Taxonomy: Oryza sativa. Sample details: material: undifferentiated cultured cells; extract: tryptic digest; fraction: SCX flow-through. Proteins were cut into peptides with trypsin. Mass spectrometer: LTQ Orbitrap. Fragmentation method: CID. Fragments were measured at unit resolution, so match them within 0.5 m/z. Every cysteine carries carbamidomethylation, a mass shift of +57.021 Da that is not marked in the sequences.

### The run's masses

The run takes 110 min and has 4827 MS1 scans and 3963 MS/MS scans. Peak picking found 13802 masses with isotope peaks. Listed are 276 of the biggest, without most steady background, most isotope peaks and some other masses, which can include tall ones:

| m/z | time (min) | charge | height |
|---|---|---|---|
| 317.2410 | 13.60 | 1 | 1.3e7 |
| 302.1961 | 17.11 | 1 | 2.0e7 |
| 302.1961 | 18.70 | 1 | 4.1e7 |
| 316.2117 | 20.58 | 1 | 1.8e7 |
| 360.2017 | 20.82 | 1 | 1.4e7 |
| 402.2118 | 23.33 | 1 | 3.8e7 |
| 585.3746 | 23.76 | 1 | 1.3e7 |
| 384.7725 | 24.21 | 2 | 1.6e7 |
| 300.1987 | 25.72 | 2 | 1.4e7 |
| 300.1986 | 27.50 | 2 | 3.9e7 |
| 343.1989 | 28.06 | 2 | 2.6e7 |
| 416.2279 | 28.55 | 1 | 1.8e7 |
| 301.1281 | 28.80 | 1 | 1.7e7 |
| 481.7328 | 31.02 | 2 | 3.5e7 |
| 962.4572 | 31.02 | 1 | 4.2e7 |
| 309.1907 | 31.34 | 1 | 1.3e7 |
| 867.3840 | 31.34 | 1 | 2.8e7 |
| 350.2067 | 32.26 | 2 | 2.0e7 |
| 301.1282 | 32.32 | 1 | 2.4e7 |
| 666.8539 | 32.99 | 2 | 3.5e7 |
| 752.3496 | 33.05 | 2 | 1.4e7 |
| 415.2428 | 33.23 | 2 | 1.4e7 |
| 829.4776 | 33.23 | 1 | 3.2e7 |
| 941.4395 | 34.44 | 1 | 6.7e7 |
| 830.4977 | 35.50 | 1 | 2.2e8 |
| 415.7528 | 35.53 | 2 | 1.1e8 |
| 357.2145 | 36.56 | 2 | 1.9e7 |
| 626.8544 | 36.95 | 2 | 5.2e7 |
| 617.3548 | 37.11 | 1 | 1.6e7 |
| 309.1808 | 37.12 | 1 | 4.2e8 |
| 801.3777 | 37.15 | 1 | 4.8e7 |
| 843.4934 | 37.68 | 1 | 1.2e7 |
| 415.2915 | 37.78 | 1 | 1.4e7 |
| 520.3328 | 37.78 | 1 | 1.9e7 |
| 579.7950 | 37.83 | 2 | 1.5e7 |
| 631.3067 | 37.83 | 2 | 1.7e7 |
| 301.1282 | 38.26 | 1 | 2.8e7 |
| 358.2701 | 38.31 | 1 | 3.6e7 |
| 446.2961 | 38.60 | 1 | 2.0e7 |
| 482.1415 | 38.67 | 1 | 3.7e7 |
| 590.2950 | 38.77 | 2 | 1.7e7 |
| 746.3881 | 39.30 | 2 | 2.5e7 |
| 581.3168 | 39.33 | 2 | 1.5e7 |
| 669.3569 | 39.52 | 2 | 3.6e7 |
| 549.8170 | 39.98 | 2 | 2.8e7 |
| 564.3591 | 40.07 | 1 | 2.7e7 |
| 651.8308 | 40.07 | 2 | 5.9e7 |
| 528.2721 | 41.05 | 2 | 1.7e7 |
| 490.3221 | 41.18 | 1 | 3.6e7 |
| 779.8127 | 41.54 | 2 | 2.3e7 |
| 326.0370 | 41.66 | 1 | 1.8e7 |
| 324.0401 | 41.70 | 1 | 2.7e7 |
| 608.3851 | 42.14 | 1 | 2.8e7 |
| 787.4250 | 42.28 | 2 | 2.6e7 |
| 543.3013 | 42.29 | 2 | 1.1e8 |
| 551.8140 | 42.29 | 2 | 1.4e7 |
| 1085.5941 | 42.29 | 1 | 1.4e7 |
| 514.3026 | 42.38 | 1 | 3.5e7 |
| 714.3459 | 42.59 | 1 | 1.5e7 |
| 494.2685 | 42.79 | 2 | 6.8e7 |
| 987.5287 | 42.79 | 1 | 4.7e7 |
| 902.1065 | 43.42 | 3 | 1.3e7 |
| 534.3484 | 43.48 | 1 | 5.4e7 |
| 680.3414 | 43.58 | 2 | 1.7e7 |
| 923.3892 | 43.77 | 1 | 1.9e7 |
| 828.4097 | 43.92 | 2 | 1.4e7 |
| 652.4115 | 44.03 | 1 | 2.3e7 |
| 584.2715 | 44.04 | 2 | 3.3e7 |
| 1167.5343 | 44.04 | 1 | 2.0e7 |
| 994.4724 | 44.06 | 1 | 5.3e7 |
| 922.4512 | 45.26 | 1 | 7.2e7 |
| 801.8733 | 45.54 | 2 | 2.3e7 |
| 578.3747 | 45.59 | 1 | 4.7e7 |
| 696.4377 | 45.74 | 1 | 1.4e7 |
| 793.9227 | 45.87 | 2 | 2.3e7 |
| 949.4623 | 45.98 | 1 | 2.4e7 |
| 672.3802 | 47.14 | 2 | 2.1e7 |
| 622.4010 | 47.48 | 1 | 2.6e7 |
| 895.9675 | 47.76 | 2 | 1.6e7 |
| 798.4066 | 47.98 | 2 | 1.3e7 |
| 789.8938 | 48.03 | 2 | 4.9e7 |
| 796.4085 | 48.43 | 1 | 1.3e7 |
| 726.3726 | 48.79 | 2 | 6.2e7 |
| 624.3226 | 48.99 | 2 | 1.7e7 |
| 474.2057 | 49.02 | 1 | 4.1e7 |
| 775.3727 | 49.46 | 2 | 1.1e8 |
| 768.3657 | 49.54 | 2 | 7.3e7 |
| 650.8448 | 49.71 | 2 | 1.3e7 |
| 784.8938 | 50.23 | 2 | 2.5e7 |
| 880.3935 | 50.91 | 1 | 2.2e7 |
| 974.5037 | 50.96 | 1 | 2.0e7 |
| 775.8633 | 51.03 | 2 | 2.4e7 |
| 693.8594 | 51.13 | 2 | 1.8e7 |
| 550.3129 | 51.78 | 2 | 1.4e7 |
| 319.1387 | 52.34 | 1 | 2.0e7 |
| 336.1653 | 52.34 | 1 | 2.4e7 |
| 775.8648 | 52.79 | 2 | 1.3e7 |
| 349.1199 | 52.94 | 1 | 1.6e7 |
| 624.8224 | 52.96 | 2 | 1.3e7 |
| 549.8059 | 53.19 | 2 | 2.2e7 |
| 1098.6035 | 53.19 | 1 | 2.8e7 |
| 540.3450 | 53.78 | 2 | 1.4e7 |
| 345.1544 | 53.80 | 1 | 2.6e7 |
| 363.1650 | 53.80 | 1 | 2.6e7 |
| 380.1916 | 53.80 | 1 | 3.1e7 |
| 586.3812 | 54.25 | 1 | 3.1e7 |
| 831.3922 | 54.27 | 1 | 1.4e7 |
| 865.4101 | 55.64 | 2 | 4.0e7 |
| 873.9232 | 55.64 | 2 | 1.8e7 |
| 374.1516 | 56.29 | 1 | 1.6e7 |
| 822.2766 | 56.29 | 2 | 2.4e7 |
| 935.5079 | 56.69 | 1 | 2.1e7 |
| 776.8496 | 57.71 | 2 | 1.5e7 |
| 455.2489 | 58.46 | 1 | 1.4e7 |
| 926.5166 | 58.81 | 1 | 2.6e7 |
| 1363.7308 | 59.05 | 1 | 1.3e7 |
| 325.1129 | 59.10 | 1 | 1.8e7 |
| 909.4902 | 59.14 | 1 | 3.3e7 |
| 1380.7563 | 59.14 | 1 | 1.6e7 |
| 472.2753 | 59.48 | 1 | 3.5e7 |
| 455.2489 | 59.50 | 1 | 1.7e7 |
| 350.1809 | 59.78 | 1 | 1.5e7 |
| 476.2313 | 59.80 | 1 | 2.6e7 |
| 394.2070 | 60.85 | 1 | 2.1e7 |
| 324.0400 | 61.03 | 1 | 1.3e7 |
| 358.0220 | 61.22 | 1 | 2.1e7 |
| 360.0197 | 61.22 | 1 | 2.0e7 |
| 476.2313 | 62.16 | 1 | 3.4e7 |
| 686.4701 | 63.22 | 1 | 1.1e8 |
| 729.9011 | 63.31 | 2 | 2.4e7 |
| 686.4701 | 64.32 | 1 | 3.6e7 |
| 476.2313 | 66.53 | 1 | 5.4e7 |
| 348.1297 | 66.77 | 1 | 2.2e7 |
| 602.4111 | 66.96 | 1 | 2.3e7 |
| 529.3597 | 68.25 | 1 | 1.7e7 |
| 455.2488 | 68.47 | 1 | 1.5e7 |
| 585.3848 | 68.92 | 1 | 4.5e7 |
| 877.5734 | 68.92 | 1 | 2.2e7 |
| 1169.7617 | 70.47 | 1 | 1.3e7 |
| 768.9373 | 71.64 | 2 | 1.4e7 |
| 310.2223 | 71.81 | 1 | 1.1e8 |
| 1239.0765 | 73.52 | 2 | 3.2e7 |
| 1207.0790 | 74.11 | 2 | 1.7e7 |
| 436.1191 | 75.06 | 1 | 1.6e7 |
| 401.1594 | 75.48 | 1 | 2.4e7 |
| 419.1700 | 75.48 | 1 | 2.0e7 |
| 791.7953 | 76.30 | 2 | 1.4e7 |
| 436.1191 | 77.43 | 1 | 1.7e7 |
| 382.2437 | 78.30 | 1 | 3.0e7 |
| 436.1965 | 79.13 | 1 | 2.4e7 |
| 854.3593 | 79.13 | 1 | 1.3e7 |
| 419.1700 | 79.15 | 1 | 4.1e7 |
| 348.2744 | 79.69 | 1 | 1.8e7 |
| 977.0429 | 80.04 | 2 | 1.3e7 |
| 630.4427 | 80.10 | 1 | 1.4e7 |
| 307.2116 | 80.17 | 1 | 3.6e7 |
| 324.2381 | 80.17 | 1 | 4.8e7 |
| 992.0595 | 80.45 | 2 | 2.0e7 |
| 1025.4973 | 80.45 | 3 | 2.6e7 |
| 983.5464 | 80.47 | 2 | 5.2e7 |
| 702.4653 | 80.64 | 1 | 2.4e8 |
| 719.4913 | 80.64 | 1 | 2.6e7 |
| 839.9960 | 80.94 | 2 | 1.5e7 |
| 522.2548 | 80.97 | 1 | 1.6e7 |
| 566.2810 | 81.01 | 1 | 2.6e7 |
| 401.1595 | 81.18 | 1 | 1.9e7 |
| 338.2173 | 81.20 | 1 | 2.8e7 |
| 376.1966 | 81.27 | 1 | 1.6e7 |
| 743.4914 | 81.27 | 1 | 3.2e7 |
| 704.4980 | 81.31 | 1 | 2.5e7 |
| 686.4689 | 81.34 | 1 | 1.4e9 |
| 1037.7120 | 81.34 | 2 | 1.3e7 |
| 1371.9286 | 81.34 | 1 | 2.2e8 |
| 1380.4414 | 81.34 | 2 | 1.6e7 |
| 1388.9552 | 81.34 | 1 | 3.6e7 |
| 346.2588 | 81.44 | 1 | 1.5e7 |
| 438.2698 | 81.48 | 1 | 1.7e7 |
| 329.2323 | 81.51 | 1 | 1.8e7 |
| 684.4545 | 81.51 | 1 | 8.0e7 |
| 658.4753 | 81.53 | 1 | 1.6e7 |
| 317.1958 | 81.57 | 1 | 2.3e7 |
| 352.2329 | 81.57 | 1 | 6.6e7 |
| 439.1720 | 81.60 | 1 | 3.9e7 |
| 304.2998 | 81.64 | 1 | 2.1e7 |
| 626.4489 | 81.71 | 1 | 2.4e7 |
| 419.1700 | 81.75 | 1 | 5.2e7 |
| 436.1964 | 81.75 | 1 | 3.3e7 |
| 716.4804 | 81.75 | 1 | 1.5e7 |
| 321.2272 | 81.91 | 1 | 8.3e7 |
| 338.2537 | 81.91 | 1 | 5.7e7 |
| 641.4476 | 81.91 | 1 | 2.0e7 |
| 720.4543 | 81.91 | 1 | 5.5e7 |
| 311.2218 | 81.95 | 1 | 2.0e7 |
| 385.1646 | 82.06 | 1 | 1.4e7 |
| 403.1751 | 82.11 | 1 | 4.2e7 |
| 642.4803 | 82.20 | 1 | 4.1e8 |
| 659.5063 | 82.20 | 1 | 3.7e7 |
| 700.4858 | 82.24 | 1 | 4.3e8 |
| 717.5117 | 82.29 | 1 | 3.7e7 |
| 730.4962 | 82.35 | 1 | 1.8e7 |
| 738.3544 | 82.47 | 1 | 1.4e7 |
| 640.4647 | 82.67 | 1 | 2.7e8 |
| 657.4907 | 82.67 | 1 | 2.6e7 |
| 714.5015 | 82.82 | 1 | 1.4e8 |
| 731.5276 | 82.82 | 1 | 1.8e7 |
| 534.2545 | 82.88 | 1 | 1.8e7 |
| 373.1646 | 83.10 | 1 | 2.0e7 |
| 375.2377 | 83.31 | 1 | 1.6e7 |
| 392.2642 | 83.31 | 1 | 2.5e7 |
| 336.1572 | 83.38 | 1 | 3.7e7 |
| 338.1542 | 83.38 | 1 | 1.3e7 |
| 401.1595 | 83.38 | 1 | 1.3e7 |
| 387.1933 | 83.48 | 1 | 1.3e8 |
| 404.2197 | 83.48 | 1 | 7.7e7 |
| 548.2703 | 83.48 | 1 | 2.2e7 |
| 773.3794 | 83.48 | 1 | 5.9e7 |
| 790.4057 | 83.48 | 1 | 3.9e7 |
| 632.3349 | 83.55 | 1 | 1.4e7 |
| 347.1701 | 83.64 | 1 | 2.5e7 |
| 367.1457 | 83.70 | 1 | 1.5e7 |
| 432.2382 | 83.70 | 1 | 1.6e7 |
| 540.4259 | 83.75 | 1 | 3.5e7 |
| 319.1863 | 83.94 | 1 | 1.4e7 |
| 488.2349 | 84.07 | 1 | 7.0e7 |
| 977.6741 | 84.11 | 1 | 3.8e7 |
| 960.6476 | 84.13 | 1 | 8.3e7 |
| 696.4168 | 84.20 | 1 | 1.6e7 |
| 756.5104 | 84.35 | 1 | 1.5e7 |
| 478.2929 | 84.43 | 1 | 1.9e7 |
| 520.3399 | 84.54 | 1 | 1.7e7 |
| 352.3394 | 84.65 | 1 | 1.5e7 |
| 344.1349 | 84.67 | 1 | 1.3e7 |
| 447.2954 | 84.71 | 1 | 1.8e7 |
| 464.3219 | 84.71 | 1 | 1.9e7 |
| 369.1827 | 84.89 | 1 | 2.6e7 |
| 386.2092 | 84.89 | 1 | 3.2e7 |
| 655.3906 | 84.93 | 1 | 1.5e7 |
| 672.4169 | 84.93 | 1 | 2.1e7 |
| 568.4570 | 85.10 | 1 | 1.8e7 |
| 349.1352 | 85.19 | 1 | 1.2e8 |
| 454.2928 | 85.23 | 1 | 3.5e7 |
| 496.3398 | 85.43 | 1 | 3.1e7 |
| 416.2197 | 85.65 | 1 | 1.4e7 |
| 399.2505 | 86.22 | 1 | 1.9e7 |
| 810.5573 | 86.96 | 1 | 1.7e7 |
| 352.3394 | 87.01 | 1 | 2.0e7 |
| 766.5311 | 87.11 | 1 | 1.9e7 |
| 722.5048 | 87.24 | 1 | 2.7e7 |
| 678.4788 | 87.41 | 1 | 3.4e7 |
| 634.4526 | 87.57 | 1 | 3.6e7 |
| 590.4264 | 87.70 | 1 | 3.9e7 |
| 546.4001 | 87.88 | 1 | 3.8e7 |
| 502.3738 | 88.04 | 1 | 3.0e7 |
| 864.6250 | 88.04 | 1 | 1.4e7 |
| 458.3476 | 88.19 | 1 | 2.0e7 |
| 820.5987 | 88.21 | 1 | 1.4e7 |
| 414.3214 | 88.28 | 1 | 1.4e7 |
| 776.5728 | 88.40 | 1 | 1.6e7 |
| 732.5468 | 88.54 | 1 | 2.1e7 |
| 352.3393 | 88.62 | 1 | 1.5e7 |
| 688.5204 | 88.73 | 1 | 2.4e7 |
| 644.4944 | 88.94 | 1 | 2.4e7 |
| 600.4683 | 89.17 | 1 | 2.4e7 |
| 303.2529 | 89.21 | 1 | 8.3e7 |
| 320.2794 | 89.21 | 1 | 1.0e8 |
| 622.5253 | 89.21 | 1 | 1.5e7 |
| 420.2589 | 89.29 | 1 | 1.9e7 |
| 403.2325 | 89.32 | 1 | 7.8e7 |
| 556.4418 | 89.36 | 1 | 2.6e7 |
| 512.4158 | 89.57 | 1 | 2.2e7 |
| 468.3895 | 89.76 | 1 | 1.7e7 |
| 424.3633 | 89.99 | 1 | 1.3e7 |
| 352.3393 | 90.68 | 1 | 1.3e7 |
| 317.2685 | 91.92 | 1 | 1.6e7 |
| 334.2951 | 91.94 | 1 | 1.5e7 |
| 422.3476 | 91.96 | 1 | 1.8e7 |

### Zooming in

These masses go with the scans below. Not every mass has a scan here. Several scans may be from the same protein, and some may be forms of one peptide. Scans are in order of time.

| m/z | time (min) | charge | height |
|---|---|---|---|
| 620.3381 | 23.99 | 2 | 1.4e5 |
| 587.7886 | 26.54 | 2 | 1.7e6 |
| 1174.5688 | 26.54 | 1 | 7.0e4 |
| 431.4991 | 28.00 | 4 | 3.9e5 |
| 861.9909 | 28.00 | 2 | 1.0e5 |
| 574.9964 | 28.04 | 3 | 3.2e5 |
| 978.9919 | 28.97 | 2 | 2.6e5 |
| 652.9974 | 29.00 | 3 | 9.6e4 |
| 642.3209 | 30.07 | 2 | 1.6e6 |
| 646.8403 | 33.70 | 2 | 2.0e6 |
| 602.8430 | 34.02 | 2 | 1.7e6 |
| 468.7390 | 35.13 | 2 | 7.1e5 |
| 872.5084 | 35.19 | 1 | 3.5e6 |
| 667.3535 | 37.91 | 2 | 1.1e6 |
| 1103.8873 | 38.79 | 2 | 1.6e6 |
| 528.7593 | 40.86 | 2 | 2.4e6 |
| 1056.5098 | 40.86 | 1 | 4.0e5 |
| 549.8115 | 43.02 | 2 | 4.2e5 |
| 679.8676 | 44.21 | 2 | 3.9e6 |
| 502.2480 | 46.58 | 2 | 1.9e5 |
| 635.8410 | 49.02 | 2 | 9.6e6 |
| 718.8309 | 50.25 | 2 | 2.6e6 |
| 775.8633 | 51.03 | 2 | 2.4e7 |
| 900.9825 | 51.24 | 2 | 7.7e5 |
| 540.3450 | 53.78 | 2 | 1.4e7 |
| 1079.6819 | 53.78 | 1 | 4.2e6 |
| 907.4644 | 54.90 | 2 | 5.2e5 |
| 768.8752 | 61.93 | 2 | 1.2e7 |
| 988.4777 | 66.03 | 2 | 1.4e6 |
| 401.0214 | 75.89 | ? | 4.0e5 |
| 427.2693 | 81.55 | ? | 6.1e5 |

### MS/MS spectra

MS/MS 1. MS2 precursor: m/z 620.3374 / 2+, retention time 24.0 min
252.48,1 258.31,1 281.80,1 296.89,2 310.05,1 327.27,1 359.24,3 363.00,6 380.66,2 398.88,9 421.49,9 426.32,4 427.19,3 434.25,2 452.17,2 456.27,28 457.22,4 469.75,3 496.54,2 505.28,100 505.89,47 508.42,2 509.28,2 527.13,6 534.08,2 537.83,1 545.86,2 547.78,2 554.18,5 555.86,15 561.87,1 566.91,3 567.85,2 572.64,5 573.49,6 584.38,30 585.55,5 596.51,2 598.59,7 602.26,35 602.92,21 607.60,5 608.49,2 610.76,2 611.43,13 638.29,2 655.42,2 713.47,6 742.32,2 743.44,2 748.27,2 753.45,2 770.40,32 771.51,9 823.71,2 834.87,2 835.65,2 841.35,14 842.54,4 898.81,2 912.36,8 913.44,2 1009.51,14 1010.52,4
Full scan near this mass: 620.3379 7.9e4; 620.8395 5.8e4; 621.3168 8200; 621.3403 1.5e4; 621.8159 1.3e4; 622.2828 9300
Matched peaks: 359.24 = y3 | 456.27 = y4 | 584.38 = y5 | 713.47 = y6 | 770.40 = y7 | 841.35 = y8 | 421.49 = y8 2+ | 912.36 = y9 | 1009.51 = y10 | 505.28 = y10 2+ | 555.86 = y11 2+ | 398.88 = b4 | 527.13 = b6 | 753.45 = y7-NH3 | 452.17 = b5-H2O | 509.28 = b6-H2O | 611.43 = prec-H2O 2+ | 457.22 = y4 isotope | 585.55 = y5 isotope | 771.51 = y7 isotope | 842.54 = y8 isotope | 913.44 = y9 isotope | 1010.52 = y10 isotope
Candidate sequences: {"[Acetyl]-STPAAGEKPALR": 0.99}

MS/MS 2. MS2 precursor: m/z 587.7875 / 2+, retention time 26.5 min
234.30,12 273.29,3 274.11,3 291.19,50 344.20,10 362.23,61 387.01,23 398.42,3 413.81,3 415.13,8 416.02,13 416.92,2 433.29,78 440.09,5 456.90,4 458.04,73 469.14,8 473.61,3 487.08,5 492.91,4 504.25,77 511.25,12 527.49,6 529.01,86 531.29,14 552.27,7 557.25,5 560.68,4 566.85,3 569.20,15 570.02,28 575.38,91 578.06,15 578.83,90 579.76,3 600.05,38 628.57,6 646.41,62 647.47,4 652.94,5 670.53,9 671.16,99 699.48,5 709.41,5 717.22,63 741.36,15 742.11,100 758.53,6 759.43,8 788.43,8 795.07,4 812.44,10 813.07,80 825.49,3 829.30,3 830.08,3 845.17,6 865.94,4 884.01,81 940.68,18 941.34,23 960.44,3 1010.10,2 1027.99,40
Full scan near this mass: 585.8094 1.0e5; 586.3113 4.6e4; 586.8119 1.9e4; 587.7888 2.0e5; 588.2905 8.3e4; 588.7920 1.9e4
Matched peaks: 234.30 = y2 | 291.19 = y3 | 362.23 = y4 | 433.29 = y5 | 504.25 = y6 | 575.38 = y7 | 646.41 = y8 | 717.22 = y9 | 788.43 = y10 | 845.17 = y11 | 960.44 = y12 | 531.29 = y13 2+ | 387.01 = b4 | 458.04 = b5 | 529.01 = b6 | 600.05 = b7 | 671.16 = b8 | 742.11 = b9 | 813.07 = b10 | 941.34 = b12 | 274.11 = y3-NH3 | 344.20 = y4-H2O | 415.13 = y5-H2O | 416.02 = y5-NH3 | 487.08 = y6-NH3 | 557.25 = y7-H2O | 440.09 = b5-H2O | 511.25 = b6-H2O | 578.83 = prec-H2O 2+ | 416.92 = y5-NH3 isotope | 647.47 = y8 isotope
Candidate sequences: {"[Acetyl]-ATDGAAAAAAAGSK": 0.99}

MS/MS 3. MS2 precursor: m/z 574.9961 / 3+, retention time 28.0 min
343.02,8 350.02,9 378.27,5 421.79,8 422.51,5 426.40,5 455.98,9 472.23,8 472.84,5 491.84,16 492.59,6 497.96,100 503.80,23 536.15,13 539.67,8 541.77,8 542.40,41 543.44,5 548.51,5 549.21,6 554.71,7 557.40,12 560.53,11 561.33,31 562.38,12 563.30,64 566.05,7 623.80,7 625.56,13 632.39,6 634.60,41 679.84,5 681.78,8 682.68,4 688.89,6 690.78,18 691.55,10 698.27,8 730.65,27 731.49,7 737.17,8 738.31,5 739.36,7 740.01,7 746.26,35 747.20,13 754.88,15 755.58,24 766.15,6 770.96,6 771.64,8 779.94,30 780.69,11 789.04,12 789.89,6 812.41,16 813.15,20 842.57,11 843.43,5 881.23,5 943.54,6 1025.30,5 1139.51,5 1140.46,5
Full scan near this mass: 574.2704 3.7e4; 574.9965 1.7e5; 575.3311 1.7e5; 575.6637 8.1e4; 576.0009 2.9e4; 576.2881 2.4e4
Matched peaks: 561.33 = y5 | 350.02 = y6 2+ | 755.58 = y7 | 842.57 = y8 | 421.79 = y8 2+ | 943.54 = y9 | 634.60 = y12 2+ | 754.88 = y14 2+ | 503.80 = y14 3+ | 812.41 = y15 2+ | 542.40 = y15 3+ | 632.39 = b12 2+ | 688.89 = b13 2+ | 789.04 = b15 2+ | 625.56 = y12-H2O 2+ | 746.26 = y14-H2O 2+ | 730.65 = b14-H2O 2+ | 779.94 = b15-H2O 2+ | 780.69 = b7 or b15-NH3 2+ | 562.38 = y5 isotope | 843.43 = y8 isotope
Candidate sequences: {"VDQLKPVTSGHTLTVK": 0.99}

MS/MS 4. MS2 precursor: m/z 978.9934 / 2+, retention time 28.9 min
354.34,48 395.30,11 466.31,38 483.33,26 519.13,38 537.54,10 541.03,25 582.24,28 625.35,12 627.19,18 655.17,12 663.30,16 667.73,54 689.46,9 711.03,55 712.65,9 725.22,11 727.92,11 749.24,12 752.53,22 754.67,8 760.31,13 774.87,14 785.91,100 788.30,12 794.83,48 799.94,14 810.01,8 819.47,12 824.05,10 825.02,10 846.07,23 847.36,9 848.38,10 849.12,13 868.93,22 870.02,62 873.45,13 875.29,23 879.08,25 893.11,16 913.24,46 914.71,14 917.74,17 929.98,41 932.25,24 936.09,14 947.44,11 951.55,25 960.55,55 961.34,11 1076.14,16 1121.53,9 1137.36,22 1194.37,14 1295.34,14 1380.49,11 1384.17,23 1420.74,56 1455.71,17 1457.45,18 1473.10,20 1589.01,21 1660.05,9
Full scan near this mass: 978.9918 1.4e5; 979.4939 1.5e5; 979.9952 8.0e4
Matched peaks: 752.53 = y8 | 711.03 = y16 2+ | 794.83 = y18 2+ | 1660.05 = y19 | 879.08 = y20 2+ | 873.45 = b10 | 960.55 = b11 | 870.02 = y20-H2O 2+ | 466.31 = y4 or b5 | 1420.74 = y16 or b17
Candidate sequences: {"[Acetyl]-ASPAPAPPAASSSAAGSAPPPR": 0.90}

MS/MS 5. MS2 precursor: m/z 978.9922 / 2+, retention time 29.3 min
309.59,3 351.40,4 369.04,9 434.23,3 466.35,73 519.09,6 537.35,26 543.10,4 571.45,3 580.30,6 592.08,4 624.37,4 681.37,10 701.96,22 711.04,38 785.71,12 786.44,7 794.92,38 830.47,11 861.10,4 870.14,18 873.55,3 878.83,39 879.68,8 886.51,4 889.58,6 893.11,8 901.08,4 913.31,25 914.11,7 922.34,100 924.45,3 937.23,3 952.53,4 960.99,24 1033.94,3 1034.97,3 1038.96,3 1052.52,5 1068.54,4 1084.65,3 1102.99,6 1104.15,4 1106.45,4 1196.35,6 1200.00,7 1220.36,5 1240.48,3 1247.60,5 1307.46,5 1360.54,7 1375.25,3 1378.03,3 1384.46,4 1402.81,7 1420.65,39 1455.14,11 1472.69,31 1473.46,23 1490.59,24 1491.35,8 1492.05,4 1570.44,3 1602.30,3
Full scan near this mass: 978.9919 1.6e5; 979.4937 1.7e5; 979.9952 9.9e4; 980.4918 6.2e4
The same precursor as scan 4 and at about the same time. The peaks in common include that scan's b10, y16 2+, y18 2+ and y20 2+.
Matched peaks: 624.37 = y6 | 681.37 = y7 | 1084.65 = y12 | 1420.65 = y16 | 711.04 = y16 2+ | 794.92 = y18 2+ | 830.47 = y19 2+ | 878.83 = y20 2+ | 922.34 = y21 2+ | 873.55 = b10 | 701.96 = y16-H2O 2+ | 870.14 = y20-H2O 2+ | 913.31 = y21-H2O 2+ | 1106.45 = a13 | 369.04 = b4 or y3 | 466.35 = y4 or b5 | 537.35 = y5 or b6
Candidate sequences: {"[Acetyl]-ASPAPAPPAASSSAAGSAPPPR": 0.99}

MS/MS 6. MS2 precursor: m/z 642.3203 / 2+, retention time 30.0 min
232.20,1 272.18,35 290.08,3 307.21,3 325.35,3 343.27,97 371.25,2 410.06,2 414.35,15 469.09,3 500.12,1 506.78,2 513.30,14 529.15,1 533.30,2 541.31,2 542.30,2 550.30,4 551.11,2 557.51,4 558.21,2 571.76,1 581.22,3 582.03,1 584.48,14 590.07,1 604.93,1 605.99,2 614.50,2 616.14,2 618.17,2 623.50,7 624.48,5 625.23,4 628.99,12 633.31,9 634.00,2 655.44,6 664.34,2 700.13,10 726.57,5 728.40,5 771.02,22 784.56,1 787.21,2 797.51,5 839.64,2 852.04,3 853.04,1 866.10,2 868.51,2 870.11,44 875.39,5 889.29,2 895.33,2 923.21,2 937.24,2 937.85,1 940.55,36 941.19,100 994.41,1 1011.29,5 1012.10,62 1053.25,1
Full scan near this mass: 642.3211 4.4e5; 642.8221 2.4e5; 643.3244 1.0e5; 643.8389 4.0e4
Matched peaks: 272.18 = y2 | 343.27 = y3 | 414.35 = y4 | 513.30 = y5 | 584.48 = y6 | 655.44 = y7 | 726.57 = y8 | 797.51 = y9 | 628.99 = b7 | 700.13 = b8 | 870.11 = b10 | 941.19 = b11 | 469.09 = b5-H2O | 633.31 = prec-H2O 2+
Candidate sequences: {"[Acetyl]-GDNSAAAAAVAAPR": 0.99}

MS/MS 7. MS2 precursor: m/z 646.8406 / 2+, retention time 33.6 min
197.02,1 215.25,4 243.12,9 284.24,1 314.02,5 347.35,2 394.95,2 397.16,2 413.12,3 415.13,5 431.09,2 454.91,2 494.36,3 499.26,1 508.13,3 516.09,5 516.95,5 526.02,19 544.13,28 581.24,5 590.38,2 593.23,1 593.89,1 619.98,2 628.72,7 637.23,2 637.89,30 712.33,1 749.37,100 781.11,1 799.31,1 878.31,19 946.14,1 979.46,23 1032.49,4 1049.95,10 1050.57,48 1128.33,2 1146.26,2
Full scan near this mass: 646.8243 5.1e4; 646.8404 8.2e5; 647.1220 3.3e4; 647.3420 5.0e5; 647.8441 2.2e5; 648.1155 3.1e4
Matched peaks: 494.36 = y4 | 581.24 = y5 | 749.37 = y7 | 878.31 = y8 | 979.46 = y9 | 1050.57 = y10 | 590.38 = y11 2+ | 243.12 = b2 | 314.02 = b3 | 415.13 = b4 | 544.13 = b5 | 712.33 = b7 | 799.31 = b8 | 1146.26 = b11 | 1032.49 = y10-H2O | 397.16 = b4-H2O | 1128.33 = b11-H2O | 215.25 = a2 | 516.09 = a5 | 526.02 = y10 2+ or b5-H2O | 637.89 = prec-H2O 2+
Candidate sequences: {"IEATEPASFTVK": 0.99}

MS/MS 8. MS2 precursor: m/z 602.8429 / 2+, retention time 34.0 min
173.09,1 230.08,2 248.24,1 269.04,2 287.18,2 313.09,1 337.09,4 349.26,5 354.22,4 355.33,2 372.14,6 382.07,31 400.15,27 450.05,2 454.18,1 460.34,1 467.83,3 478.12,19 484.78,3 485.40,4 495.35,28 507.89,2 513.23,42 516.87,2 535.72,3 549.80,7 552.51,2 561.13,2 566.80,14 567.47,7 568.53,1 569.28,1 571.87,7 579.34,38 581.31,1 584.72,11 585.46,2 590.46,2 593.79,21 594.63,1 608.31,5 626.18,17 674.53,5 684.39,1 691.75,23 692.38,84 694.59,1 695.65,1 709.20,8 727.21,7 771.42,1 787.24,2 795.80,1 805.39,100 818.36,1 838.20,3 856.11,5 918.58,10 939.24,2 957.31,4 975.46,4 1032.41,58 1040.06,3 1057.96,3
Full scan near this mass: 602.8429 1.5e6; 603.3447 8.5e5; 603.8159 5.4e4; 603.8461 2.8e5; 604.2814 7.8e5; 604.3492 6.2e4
Matched peaks: 349.26 = y3 | 478.12 = y4 | 579.34 = y5 | 692.38 = y6 | 805.39 = y7 | 918.58 = y8 | 975.46 = y9 | 1032.41 = y10 | 516.87 = y10 2+ | 552.51 = y11 2+ | 287.18 = b4 | 400.15 = b5 | 513.23 = b6 | 626.18 = b7 | 727.21 = b8 | 561.13 = y5-H2O | 787.24 = y7-H2O | 382.07 = b5-H2O | 495.35 = b6-H2O | 608.31 = b7-H2O | 709.20 = b8-H2O | 372.14 = a5 | 593.79 = prec-H2O 2+
Candidate sequences: {"TAGGLILTETTK": 0.99}

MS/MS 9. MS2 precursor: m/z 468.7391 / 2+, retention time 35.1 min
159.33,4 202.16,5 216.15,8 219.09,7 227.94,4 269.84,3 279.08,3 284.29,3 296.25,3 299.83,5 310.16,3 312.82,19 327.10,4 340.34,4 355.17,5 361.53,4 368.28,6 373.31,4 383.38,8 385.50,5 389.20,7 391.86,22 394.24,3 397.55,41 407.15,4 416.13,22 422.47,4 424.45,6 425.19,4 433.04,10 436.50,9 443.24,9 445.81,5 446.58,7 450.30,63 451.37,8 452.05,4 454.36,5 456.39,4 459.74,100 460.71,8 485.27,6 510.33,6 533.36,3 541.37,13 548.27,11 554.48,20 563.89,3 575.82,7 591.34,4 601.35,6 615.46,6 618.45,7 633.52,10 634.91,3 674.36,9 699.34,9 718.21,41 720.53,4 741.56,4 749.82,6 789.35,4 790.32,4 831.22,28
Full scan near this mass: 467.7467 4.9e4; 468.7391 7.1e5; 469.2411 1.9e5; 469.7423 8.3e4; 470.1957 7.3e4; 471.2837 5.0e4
Matched peaks: 219.09 = y2 | 389.20 = y4 | 548.27 = b5 | 718.21 = b7 | 831.22 = b8 | 459.74 = prec-H2O 2+
Candidate sequences: {"VSDVM[Oxidation]AVLS": 0.40}

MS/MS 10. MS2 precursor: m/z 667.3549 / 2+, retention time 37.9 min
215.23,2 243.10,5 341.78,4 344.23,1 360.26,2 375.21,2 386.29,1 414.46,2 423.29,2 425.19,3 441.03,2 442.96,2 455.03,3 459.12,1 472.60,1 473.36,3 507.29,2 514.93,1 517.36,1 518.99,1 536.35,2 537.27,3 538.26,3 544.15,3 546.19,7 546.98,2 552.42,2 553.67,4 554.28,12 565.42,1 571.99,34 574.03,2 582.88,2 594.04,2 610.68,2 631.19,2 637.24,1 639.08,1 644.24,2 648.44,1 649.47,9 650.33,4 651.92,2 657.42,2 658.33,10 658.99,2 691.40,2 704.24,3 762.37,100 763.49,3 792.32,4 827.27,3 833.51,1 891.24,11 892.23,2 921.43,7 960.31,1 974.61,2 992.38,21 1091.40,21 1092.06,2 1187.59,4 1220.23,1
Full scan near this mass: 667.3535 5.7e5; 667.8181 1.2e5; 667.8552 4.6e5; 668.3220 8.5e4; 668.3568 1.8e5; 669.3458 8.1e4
Matched peaks: 507.29 = y4 | 594.04 = y5 | 762.37 = y7 | 891.24 = y8 | 992.38 = y9 | 1091.40 = y10 | 546.19 = y10 2+ | 610.68 = y11 2+ | 243.10 = b2 | 442.96 = b4 | 571.99 = b5 | 827.27 = b8 | 1187.59 = b11 | 425.19 = b4-H2O | 554.28 = b5-H2O | 544.15 = a5 | 658.33 = prec-H2O 2+ | 763.49 = y7 isotope | 892.23 = y8 isotope
Candidate sequences: {"IEVTEPASFNVK": 0.99}

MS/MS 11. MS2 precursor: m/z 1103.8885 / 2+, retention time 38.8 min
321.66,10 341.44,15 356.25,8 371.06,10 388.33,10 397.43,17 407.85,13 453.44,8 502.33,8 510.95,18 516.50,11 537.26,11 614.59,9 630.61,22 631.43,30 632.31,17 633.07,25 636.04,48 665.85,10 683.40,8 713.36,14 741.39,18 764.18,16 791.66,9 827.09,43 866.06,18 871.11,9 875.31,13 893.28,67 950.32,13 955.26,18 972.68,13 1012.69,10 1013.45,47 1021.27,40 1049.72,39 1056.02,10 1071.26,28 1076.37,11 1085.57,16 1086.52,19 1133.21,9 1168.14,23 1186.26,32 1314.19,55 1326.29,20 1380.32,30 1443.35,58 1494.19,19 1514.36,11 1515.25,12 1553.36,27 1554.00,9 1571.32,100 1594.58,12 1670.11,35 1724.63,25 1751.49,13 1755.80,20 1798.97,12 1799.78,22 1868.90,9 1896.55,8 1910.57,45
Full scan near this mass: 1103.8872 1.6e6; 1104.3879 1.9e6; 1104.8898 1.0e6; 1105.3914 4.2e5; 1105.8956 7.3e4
Matched peaks: 827.09 = y7 | 1071.26 = y9 | 1186.26 = y10 | 1314.19 = y12 | 1443.35 = y13 | 1514.36 = y14 | 1571.32 = y15 | 1670.11 = y16 | 407.85 = b3 | 537.26 = b4 | 636.04 = b5 | 764.18 = b7 | 893.28 = b8 | 950.32 = b9 | 1021.27 = b10 | 1380.32 = b13 | 1494.19 = b14 | 1724.63 = b16 | 1910.57 = b18 | 1168.14 = y10-H2O | 1553.36 = y15-H2O | 875.31 = b8-H2O | 1515.25 = y14 isotope
Candidate sequences: {"DYEEVGAEGADDENDDGEDY": 0.99}

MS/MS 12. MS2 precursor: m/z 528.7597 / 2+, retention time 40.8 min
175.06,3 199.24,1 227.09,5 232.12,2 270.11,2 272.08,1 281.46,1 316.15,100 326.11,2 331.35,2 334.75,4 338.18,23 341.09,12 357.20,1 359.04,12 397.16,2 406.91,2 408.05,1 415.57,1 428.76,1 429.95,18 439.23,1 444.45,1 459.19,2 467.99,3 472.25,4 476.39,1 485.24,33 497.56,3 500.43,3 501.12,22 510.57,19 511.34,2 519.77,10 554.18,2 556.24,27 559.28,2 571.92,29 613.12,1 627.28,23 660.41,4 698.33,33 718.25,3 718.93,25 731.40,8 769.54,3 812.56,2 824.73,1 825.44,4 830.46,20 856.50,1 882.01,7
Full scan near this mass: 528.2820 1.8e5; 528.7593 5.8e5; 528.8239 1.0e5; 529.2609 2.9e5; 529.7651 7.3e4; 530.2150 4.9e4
Matched peaks: 175.06 = y1 | 338.18 = y2 | 485.24 = y3 | 556.24 = y4 | 627.28 = y5 | 698.33 = y6 | 769.54 = y7 | 472.25 = y9 2+ | 359.04 = b4 | 429.95 = b5 | 501.12 = b6 | 270.11 = b3-H2O | 341.09 = b4-H2O | 554.18 = b7-H2O | 519.77 = prec-H2O 2+
Candidate sequences: {"[Acetyl]-ASSAAAAFYR": 0.99}

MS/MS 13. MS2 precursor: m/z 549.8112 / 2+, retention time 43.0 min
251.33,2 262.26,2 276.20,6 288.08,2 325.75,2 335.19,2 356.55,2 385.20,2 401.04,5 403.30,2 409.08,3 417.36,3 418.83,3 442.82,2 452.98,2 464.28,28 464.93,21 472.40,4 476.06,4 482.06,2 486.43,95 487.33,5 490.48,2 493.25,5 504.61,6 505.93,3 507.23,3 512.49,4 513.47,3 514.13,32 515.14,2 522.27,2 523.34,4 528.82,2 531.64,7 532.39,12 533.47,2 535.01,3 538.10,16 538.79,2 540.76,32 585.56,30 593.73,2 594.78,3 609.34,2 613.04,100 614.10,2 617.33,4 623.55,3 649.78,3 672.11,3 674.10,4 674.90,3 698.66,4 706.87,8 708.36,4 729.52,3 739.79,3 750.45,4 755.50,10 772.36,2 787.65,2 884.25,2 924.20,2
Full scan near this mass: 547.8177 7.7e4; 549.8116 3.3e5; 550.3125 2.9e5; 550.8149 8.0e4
Matched peaks: 276.20 = y2 | 486.43 = y4 | 585.56 = y5 | 755.50 = y7 | 401.04 = b4 | 514.13 = b5 | 540.76 = prec-H2O 2+ | 487.33 = y4 isotope | 515.14 = b5 isotope
Candidate sequences: {"[Acetyl]-ATEGLVPITR": 0.99}

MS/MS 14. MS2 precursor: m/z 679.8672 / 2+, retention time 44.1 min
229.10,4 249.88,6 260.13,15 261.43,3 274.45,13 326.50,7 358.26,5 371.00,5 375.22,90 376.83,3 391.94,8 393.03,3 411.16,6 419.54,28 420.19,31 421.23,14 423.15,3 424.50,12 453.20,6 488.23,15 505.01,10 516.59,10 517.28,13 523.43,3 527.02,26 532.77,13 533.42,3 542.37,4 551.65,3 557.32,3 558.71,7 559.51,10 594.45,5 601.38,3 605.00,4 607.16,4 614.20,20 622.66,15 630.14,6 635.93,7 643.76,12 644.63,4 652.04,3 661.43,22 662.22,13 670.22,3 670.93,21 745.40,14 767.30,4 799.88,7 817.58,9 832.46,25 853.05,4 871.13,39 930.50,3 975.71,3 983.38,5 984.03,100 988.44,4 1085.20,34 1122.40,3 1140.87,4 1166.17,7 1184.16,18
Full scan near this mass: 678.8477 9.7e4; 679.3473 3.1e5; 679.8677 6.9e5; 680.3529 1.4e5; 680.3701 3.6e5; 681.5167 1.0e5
Matched peaks: 375.22 = y3 | 488.23 = y4 | 559.51 = y5 | 630.14 = y6 | 745.40 = y7 | 832.46 = y8 | 988.44 = y10 | 229.10 = b2 | 371.00 = b4 | 527.02 = b6 | 614.20 = b7 | 871.13 = b10 | 1085.20 = b12 | 358.26 = y3-NH3 | 542.37 = y5-NH3 | 670.93 = prec-H2O 2+
Candidate sequences: {"[Acetyl]-SVAAGVSDAAITVR": 0.99}

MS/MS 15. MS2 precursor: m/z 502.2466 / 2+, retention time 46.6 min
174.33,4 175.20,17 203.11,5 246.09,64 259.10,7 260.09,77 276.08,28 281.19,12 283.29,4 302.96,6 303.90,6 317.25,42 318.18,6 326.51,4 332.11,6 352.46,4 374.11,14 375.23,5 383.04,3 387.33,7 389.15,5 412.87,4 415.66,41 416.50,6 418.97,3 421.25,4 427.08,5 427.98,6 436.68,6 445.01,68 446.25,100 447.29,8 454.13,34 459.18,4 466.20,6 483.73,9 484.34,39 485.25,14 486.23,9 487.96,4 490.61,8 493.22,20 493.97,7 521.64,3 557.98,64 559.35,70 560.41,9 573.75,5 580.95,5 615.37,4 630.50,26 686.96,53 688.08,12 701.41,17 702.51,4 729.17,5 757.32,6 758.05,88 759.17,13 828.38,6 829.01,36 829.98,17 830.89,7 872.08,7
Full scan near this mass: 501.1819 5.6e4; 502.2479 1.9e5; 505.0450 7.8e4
Matched peaks: 175.20 = y1 | 246.09 = y2 | 317.25 = y3 | 446.25 = y4 | 559.35 = y5 | 630.50 = y6 | 701.41 = y7 | 415.66 = y8 2+ | 302.96 = b2 | 374.11 = b3 | 445.01 = b4 | 557.98 = b5 | 758.05 = b7 | 427.08 = b4-H2O | 493.22 = prec-H2O 2+ | 375.23 = b3 isotope | 447.29 = y4 isotope | 560.41 = y5 isotope | 702.51 = y7 isotope | 759.17 = b7 isotope
Candidate sequences: {"[Acetyl]-MEAALEAAR": 0.99}

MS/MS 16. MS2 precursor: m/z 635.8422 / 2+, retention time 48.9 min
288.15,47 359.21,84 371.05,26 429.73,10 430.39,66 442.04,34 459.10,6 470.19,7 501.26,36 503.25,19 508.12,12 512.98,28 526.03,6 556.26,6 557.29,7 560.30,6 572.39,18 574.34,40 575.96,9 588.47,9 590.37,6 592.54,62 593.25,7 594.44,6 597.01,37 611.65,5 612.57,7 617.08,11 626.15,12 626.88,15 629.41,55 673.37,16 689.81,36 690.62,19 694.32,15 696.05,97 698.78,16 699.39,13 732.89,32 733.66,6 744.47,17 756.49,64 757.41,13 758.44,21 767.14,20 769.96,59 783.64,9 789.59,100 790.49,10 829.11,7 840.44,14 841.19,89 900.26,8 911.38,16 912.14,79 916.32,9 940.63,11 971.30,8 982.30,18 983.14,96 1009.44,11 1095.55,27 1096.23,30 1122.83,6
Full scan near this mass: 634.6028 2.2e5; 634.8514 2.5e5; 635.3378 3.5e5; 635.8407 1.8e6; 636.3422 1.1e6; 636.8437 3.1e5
Matched peaks: 288.15 = y2 | 359.21 = y3 | 430.39 = y4 | 501.26 = y5 | 572.39 = y6 | 629.41 = y7 | 758.44 = y8 | 829.11 = y9 | 900.26 = y10 | 971.30 = y11 | 371.05 = b4 | 442.04 = b5 | 512.98 = b6 | 699.39 = b8 | 841.19 = b10 | 912.14 = b11 | 983.14 = b12 | 1096.23 = b13 | 626.88 = prec-H2O 2+
Candidate sequences: {"[Acetyl]-ASVAAAEGAAAALR": 0.99}

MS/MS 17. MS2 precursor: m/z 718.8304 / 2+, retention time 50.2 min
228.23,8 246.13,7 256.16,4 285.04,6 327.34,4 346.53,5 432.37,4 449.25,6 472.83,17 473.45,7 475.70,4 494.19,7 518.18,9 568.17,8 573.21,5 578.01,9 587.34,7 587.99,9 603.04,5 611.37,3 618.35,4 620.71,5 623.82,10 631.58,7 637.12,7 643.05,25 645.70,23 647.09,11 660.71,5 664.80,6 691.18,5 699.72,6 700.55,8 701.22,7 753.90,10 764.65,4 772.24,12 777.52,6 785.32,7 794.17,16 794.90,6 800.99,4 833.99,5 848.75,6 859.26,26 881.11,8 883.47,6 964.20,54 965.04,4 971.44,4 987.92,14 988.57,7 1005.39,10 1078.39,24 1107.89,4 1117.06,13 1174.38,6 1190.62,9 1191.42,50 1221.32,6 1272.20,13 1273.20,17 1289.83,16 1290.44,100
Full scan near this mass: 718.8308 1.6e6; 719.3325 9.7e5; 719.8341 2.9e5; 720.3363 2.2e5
Matched peaks: none
Candidate sequences: no reliable match

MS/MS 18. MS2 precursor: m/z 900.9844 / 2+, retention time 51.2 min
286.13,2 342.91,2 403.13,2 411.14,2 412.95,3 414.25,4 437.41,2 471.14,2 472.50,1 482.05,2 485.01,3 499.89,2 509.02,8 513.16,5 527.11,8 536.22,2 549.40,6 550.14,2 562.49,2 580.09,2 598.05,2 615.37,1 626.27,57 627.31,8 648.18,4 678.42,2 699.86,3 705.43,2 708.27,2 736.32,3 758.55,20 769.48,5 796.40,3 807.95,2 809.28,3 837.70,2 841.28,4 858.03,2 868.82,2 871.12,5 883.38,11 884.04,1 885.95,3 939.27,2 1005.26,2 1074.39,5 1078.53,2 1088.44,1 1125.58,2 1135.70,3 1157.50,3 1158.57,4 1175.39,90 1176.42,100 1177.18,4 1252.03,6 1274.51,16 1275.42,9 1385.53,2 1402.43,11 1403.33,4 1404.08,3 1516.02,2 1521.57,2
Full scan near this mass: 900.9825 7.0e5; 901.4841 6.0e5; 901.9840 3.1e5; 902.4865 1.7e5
Matched peaks: 648.18 = y6 | 1175.39 = y11 | 1274.51 = y12 | 1402.43 = y14 | 758.55 = y15 2+ | 286.13 = b3 | 527.11 = b6 | 626.27 = b7 | 939.27 = b10 | 1157.50 = y11-H2O | 1158.57 = y11-NH3 | 509.02 = b6-H2O | 1521.57 = b16-H2O | 627.31 = b7 isotope | 1275.42 = y12 isotope | 1403.33 = y14 isotope
Candidate sequences: {"DAVIGAVPESTLVSSIDK": 0.99}

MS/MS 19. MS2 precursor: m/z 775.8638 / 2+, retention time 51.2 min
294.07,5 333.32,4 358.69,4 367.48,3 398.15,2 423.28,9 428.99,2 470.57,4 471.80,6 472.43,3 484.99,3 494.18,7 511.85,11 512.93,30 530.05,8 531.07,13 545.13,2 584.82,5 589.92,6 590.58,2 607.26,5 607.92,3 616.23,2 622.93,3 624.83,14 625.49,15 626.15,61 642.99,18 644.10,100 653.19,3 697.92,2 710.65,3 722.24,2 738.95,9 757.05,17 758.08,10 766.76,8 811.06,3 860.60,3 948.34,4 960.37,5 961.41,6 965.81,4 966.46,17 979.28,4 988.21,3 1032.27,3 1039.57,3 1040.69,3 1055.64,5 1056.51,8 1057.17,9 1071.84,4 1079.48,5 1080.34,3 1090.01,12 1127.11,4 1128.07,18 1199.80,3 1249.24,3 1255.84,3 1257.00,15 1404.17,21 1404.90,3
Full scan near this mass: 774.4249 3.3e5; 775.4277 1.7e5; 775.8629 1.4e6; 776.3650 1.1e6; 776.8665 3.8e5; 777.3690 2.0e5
Matched peaks: 589.92 = y4 | 358.69 = b4 | 471.80 = b5 | 1090.01 = b10 | 1404.17 = b12 | 531.07 = y8-H2O 2+
Candidate sequences: {"[Acetyl]-ASSALICDTEQWK": 0.90}

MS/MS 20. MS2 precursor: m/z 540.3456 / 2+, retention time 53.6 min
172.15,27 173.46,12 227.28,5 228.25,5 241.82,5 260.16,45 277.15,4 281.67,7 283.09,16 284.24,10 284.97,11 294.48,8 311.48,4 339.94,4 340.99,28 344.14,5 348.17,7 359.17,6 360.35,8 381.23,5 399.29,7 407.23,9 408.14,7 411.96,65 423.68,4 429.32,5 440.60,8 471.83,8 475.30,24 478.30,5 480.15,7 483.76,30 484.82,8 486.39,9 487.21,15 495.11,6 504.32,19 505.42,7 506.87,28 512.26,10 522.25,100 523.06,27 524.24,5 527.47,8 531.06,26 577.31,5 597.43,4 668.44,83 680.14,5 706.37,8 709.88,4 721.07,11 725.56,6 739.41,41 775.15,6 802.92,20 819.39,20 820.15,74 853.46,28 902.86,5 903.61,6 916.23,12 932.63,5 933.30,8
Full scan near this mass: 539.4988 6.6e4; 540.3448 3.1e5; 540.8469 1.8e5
Matched peaks: 260.16 = y2 | 359.17 = y3 | 668.44 = y6 | 739.41 = y7 | 853.46 = y8 | 483.76 = y9 2+ | 340.99 = b3 | 411.96 = b4 | 820.15 = b8 | 933.30 = b9 | 531.06 = prec-H2O 2+
Candidate sequences: {"[Acetyl]-ALNAPVLVLK": 0.99}

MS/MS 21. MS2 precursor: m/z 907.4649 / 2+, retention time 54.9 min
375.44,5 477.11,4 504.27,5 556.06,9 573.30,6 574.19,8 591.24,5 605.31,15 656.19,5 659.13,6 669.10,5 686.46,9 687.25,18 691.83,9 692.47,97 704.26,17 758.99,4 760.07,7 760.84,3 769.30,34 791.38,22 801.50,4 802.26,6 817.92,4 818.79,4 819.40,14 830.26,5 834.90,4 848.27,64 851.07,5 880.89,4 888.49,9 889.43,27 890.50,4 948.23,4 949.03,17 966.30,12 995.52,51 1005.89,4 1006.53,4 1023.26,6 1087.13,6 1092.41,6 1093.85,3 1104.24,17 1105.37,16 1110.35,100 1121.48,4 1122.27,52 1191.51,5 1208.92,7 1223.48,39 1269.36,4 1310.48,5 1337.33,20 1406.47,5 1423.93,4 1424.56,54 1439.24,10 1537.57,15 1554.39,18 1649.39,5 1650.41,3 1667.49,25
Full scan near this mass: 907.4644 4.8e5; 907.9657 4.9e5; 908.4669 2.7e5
Matched peaks: 504.27 = y4 | 605.31 = y5 | 692.47 = y6 | 791.38 = y7 | 848.27 = y8 | 995.52 = y9 | 1110.35 = y10 | 556.06 = y10 2+ | 1223.48 = y11 | 1337.33 = y12 | 669.10 = y12 2+ | 1424.56 = y13 | 769.30 = y14 2+ | 477.11 = b4 | 591.24 = b5 | 704.26 = b6 | 819.40 = b7 | 966.30 = b8 | 1023.26 = b9 | 1122.27 = b10 | 1310.48 = b12 | 1554.39 = b14 | 1667.49 = b15 | 830.26 = y8-H2O | 1092.41 = y10-H2O | 1406.47 = y13-H2O | 573.30 = b5-H2O | 574.19 = b5-NH3 | 686.46 = b6-H2O | 687.25 = b6-NH3 | 802.26 = b7-NH3 | 948.23 = b8-H2O | 1006.53 = b9-NH3 | 1104.24 = b10-H2O | 1191.51 = b11-H2O | 1537.57 = y14 or b14-NH3
Candidate sequences: {"LYISNLDFGVSTEDIK": 0.99}

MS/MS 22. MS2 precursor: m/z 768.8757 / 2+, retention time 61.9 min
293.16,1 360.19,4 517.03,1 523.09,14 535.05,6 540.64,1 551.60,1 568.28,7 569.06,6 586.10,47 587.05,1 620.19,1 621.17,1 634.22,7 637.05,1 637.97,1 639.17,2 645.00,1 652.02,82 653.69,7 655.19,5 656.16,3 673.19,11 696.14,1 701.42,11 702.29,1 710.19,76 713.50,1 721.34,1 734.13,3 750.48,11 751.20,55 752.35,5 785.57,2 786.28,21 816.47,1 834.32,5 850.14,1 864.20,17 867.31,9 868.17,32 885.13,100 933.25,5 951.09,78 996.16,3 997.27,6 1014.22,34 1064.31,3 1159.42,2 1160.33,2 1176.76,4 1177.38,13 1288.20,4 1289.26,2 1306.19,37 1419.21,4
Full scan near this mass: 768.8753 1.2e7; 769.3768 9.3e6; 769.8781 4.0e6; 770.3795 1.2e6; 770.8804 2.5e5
Matched peaks: 360.19 = y3 | 523.09 = y4 | 652.02 = y5 | 751.20 = y6 | 864.20 = y7 | 951.09 = y8 | 1064.31 = y9 | 586.10 = b5 | 673.19 = b6 | 786.28 = b7 | 885.13 = b8 | 1014.22 = b9 | 1177.38 = b10 | 1306.19 = b11 | 1419.21 = b12 | 634.22 = y5-H2O | 933.25 = y8-H2O | 568.28 = b5-H2O | 655.19 = b6-H2O | 867.31 = b8-H2O | 868.17 = b8-NH3 | 996.16 = b9-H2O | 997.27 = b9-NH3 | 1288.20 = b11-H2O | 587.05 = b5 isotope | 752.35 = y6 isotope
Candidate sequences: {"EDNNLSLVEYELV": 0.99}

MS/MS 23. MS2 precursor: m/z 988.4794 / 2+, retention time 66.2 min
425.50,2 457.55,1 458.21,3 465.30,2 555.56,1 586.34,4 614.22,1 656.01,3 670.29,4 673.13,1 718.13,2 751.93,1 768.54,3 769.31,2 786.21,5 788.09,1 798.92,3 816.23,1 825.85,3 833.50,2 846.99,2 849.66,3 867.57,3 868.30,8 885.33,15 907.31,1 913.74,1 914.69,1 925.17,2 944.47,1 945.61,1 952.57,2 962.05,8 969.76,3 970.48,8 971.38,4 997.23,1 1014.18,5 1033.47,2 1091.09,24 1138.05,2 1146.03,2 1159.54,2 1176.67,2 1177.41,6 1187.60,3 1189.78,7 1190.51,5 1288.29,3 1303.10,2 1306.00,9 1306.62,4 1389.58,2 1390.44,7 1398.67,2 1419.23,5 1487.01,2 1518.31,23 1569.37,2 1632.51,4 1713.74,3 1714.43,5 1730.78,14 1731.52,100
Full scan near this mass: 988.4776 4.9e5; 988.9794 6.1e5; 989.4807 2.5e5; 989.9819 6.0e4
Against scan 22, this peptide measures about 439.21 Da heavier. The peaks in common include that scan's b7, b8, b9, b10 and b12. Moved by the same mass: scan 22's y3 to 798.92 (y7 here), y4 to 962.05 (y8 here), y5 to 1091.09 (y9 here), y6 to 1190.51 (y10 here), y8 to 1390.44 (y12 here).
Matched peaks: 458.21 = y4 | 670.29 = y6 | 798.92 = y7 | 962.05 = y8 | 1091.09 = y9 | 1190.51 = y10 | 1390.44 = y12 | 786.21 = b7 | 885.33 = b8 | 1014.18 = b9 | 1177.41 = b10 | 1419.23 = b12 | 1518.31 = b13 | 1632.51 = b14 | 656.01 = b6-NH3 | 868.30 = b8-NH3 | 1288.29 = b11-H2O | 1731.52 = y15 or b15
Candidate sequences: {"EDNNLSLVEYELVNVPE": 0.95}

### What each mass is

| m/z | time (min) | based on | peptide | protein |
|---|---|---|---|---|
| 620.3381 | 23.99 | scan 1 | [Acetyl]-STPAAGEKPALR | Os01g0238600 protein (A0A0N7KCM7) |
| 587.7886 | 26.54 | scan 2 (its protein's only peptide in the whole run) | [Acetyl]-ATDGAAAAAAAGSK | Os09g0529100 (rests on one peptide) |
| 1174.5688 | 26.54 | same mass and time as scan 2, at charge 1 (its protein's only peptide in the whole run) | [Acetyl]-ATDGAAAAAAAGSK | Os09g0529100 (rests on one peptide) |
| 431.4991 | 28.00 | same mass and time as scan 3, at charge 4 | VDQLKPVTSGHTLTVK | Os01g0238600 protein (A0A0N7KCM7) |
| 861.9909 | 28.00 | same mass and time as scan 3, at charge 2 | VDQLKPVTSGHTLTVK | Os01g0238600 protein (A0A0N7KCM7) |
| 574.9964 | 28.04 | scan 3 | VDQLKPVTSGHTLTVK | Os01g0238600 protein (A0A0N7KCM7) |
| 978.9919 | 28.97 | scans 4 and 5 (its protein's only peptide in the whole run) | [Acetyl]-ASPAPAPPAASSSAAGSAPPPR | G6PGH2 (rests on one peptide) |
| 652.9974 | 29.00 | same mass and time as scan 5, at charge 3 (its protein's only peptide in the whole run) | [Acetyl]-ASPAPAPPAASSSAAGSAPPPR | G6PGH2 (rests on one peptide) |
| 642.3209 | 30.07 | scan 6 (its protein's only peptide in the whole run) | [Acetyl]-GDNSAAAAAVAAPR | LOGL1 (rests on one peptide) |
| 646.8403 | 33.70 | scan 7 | IEATEPASFTVK | Os01g0238600 protein (A0A0N7KCM7) |
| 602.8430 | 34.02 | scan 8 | TAGGLILTETTK | 20 kDa chaperonin, chloroplastic (Q69Y99) |
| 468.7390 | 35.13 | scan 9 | VSDVM[Oxidation]AVLS (only a guess) | 20 kDa chaperonin, chloroplastic (Q69Y99), if the peptide is right |
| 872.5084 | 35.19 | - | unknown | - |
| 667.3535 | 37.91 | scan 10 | IEVTEPASFNVK | a variant or close relative of Os01g0238600 protein (A0A0N7KCM7) |
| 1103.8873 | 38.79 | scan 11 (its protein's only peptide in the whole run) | DYEEVGAEGADDENDDGEDY | TUBA1 (rests on one peptide) |
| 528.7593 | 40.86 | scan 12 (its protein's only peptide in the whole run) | [Acetyl]-ASSAAAAFYR | Eukaryotic translation initiation factor 3 subunit L (Q6AVB7) (rests on one peptide) |
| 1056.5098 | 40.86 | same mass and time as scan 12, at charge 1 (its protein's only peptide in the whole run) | [Acetyl]-ASSAAAAFYR | Eukaryotic translation initiation factor 3 subunit L (Q6AVB7) (rests on one peptide) |
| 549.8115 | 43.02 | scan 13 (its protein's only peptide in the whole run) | [Acetyl]-ATEGLVPITR | Os05g0306000 protein (Q0DJA7) (rests on one peptide) |
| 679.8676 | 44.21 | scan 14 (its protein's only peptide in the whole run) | [Acetyl]-SVAAGVSDAAITVR | MFAP1 protein (Q0E221) (rests on one peptide) |
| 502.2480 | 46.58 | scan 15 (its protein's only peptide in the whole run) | [Acetyl]-MEAALEAAR | OSJNBa0043L24.9 protein (Q7X8C3) (rests on one peptide) |
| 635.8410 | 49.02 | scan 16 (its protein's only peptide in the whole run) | [Acetyl]-ASVAAAEGAAAALR | Pyridoxal phosphate homeostasis protein (A0A8J8XCN9) (rests on one peptide) |
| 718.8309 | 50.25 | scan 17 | unknown | - |
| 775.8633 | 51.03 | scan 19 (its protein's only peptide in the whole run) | [Acetyl]-ASSALICDTEQWK | Os03g0776000 (or a close relative) (rests on one peptide) |
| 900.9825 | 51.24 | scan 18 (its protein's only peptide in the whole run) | DAVIGAVPESTLVSSIDK | Os02g0639900 (rests on one peptide) |
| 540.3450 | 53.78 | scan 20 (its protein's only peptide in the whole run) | [Acetyl]-ALNAPVLVLK | T-complex protein 1 subunit gamma (B9FTM3) (rests on one peptide) |
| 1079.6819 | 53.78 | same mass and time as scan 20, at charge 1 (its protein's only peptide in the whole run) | [Acetyl]-ALNAPVLVLK | T-complex protein 1 subunit gamma (B9FTM3) (rests on one peptide) |
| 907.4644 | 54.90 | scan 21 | LYISNLDFGVSTEDIK | Os03g0278300 protein (Q10N90) |
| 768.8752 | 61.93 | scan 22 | EDNNLSLVEYELV | Os01g0238600 protein (A0A0N7KCM7) |
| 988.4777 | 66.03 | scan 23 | EDNNLSLVEYELVNVPE | a variant or close relative of Os01g0238600 protein (A0A0N7KCM7) |
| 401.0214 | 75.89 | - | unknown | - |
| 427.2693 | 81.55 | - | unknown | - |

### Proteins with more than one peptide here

- Scans 1, 3, 7, 10, 22 and 23: 6 peptides of Os01g0238600 protein (Os01g0238600, A0A0N7KCM7) or of its close relatives.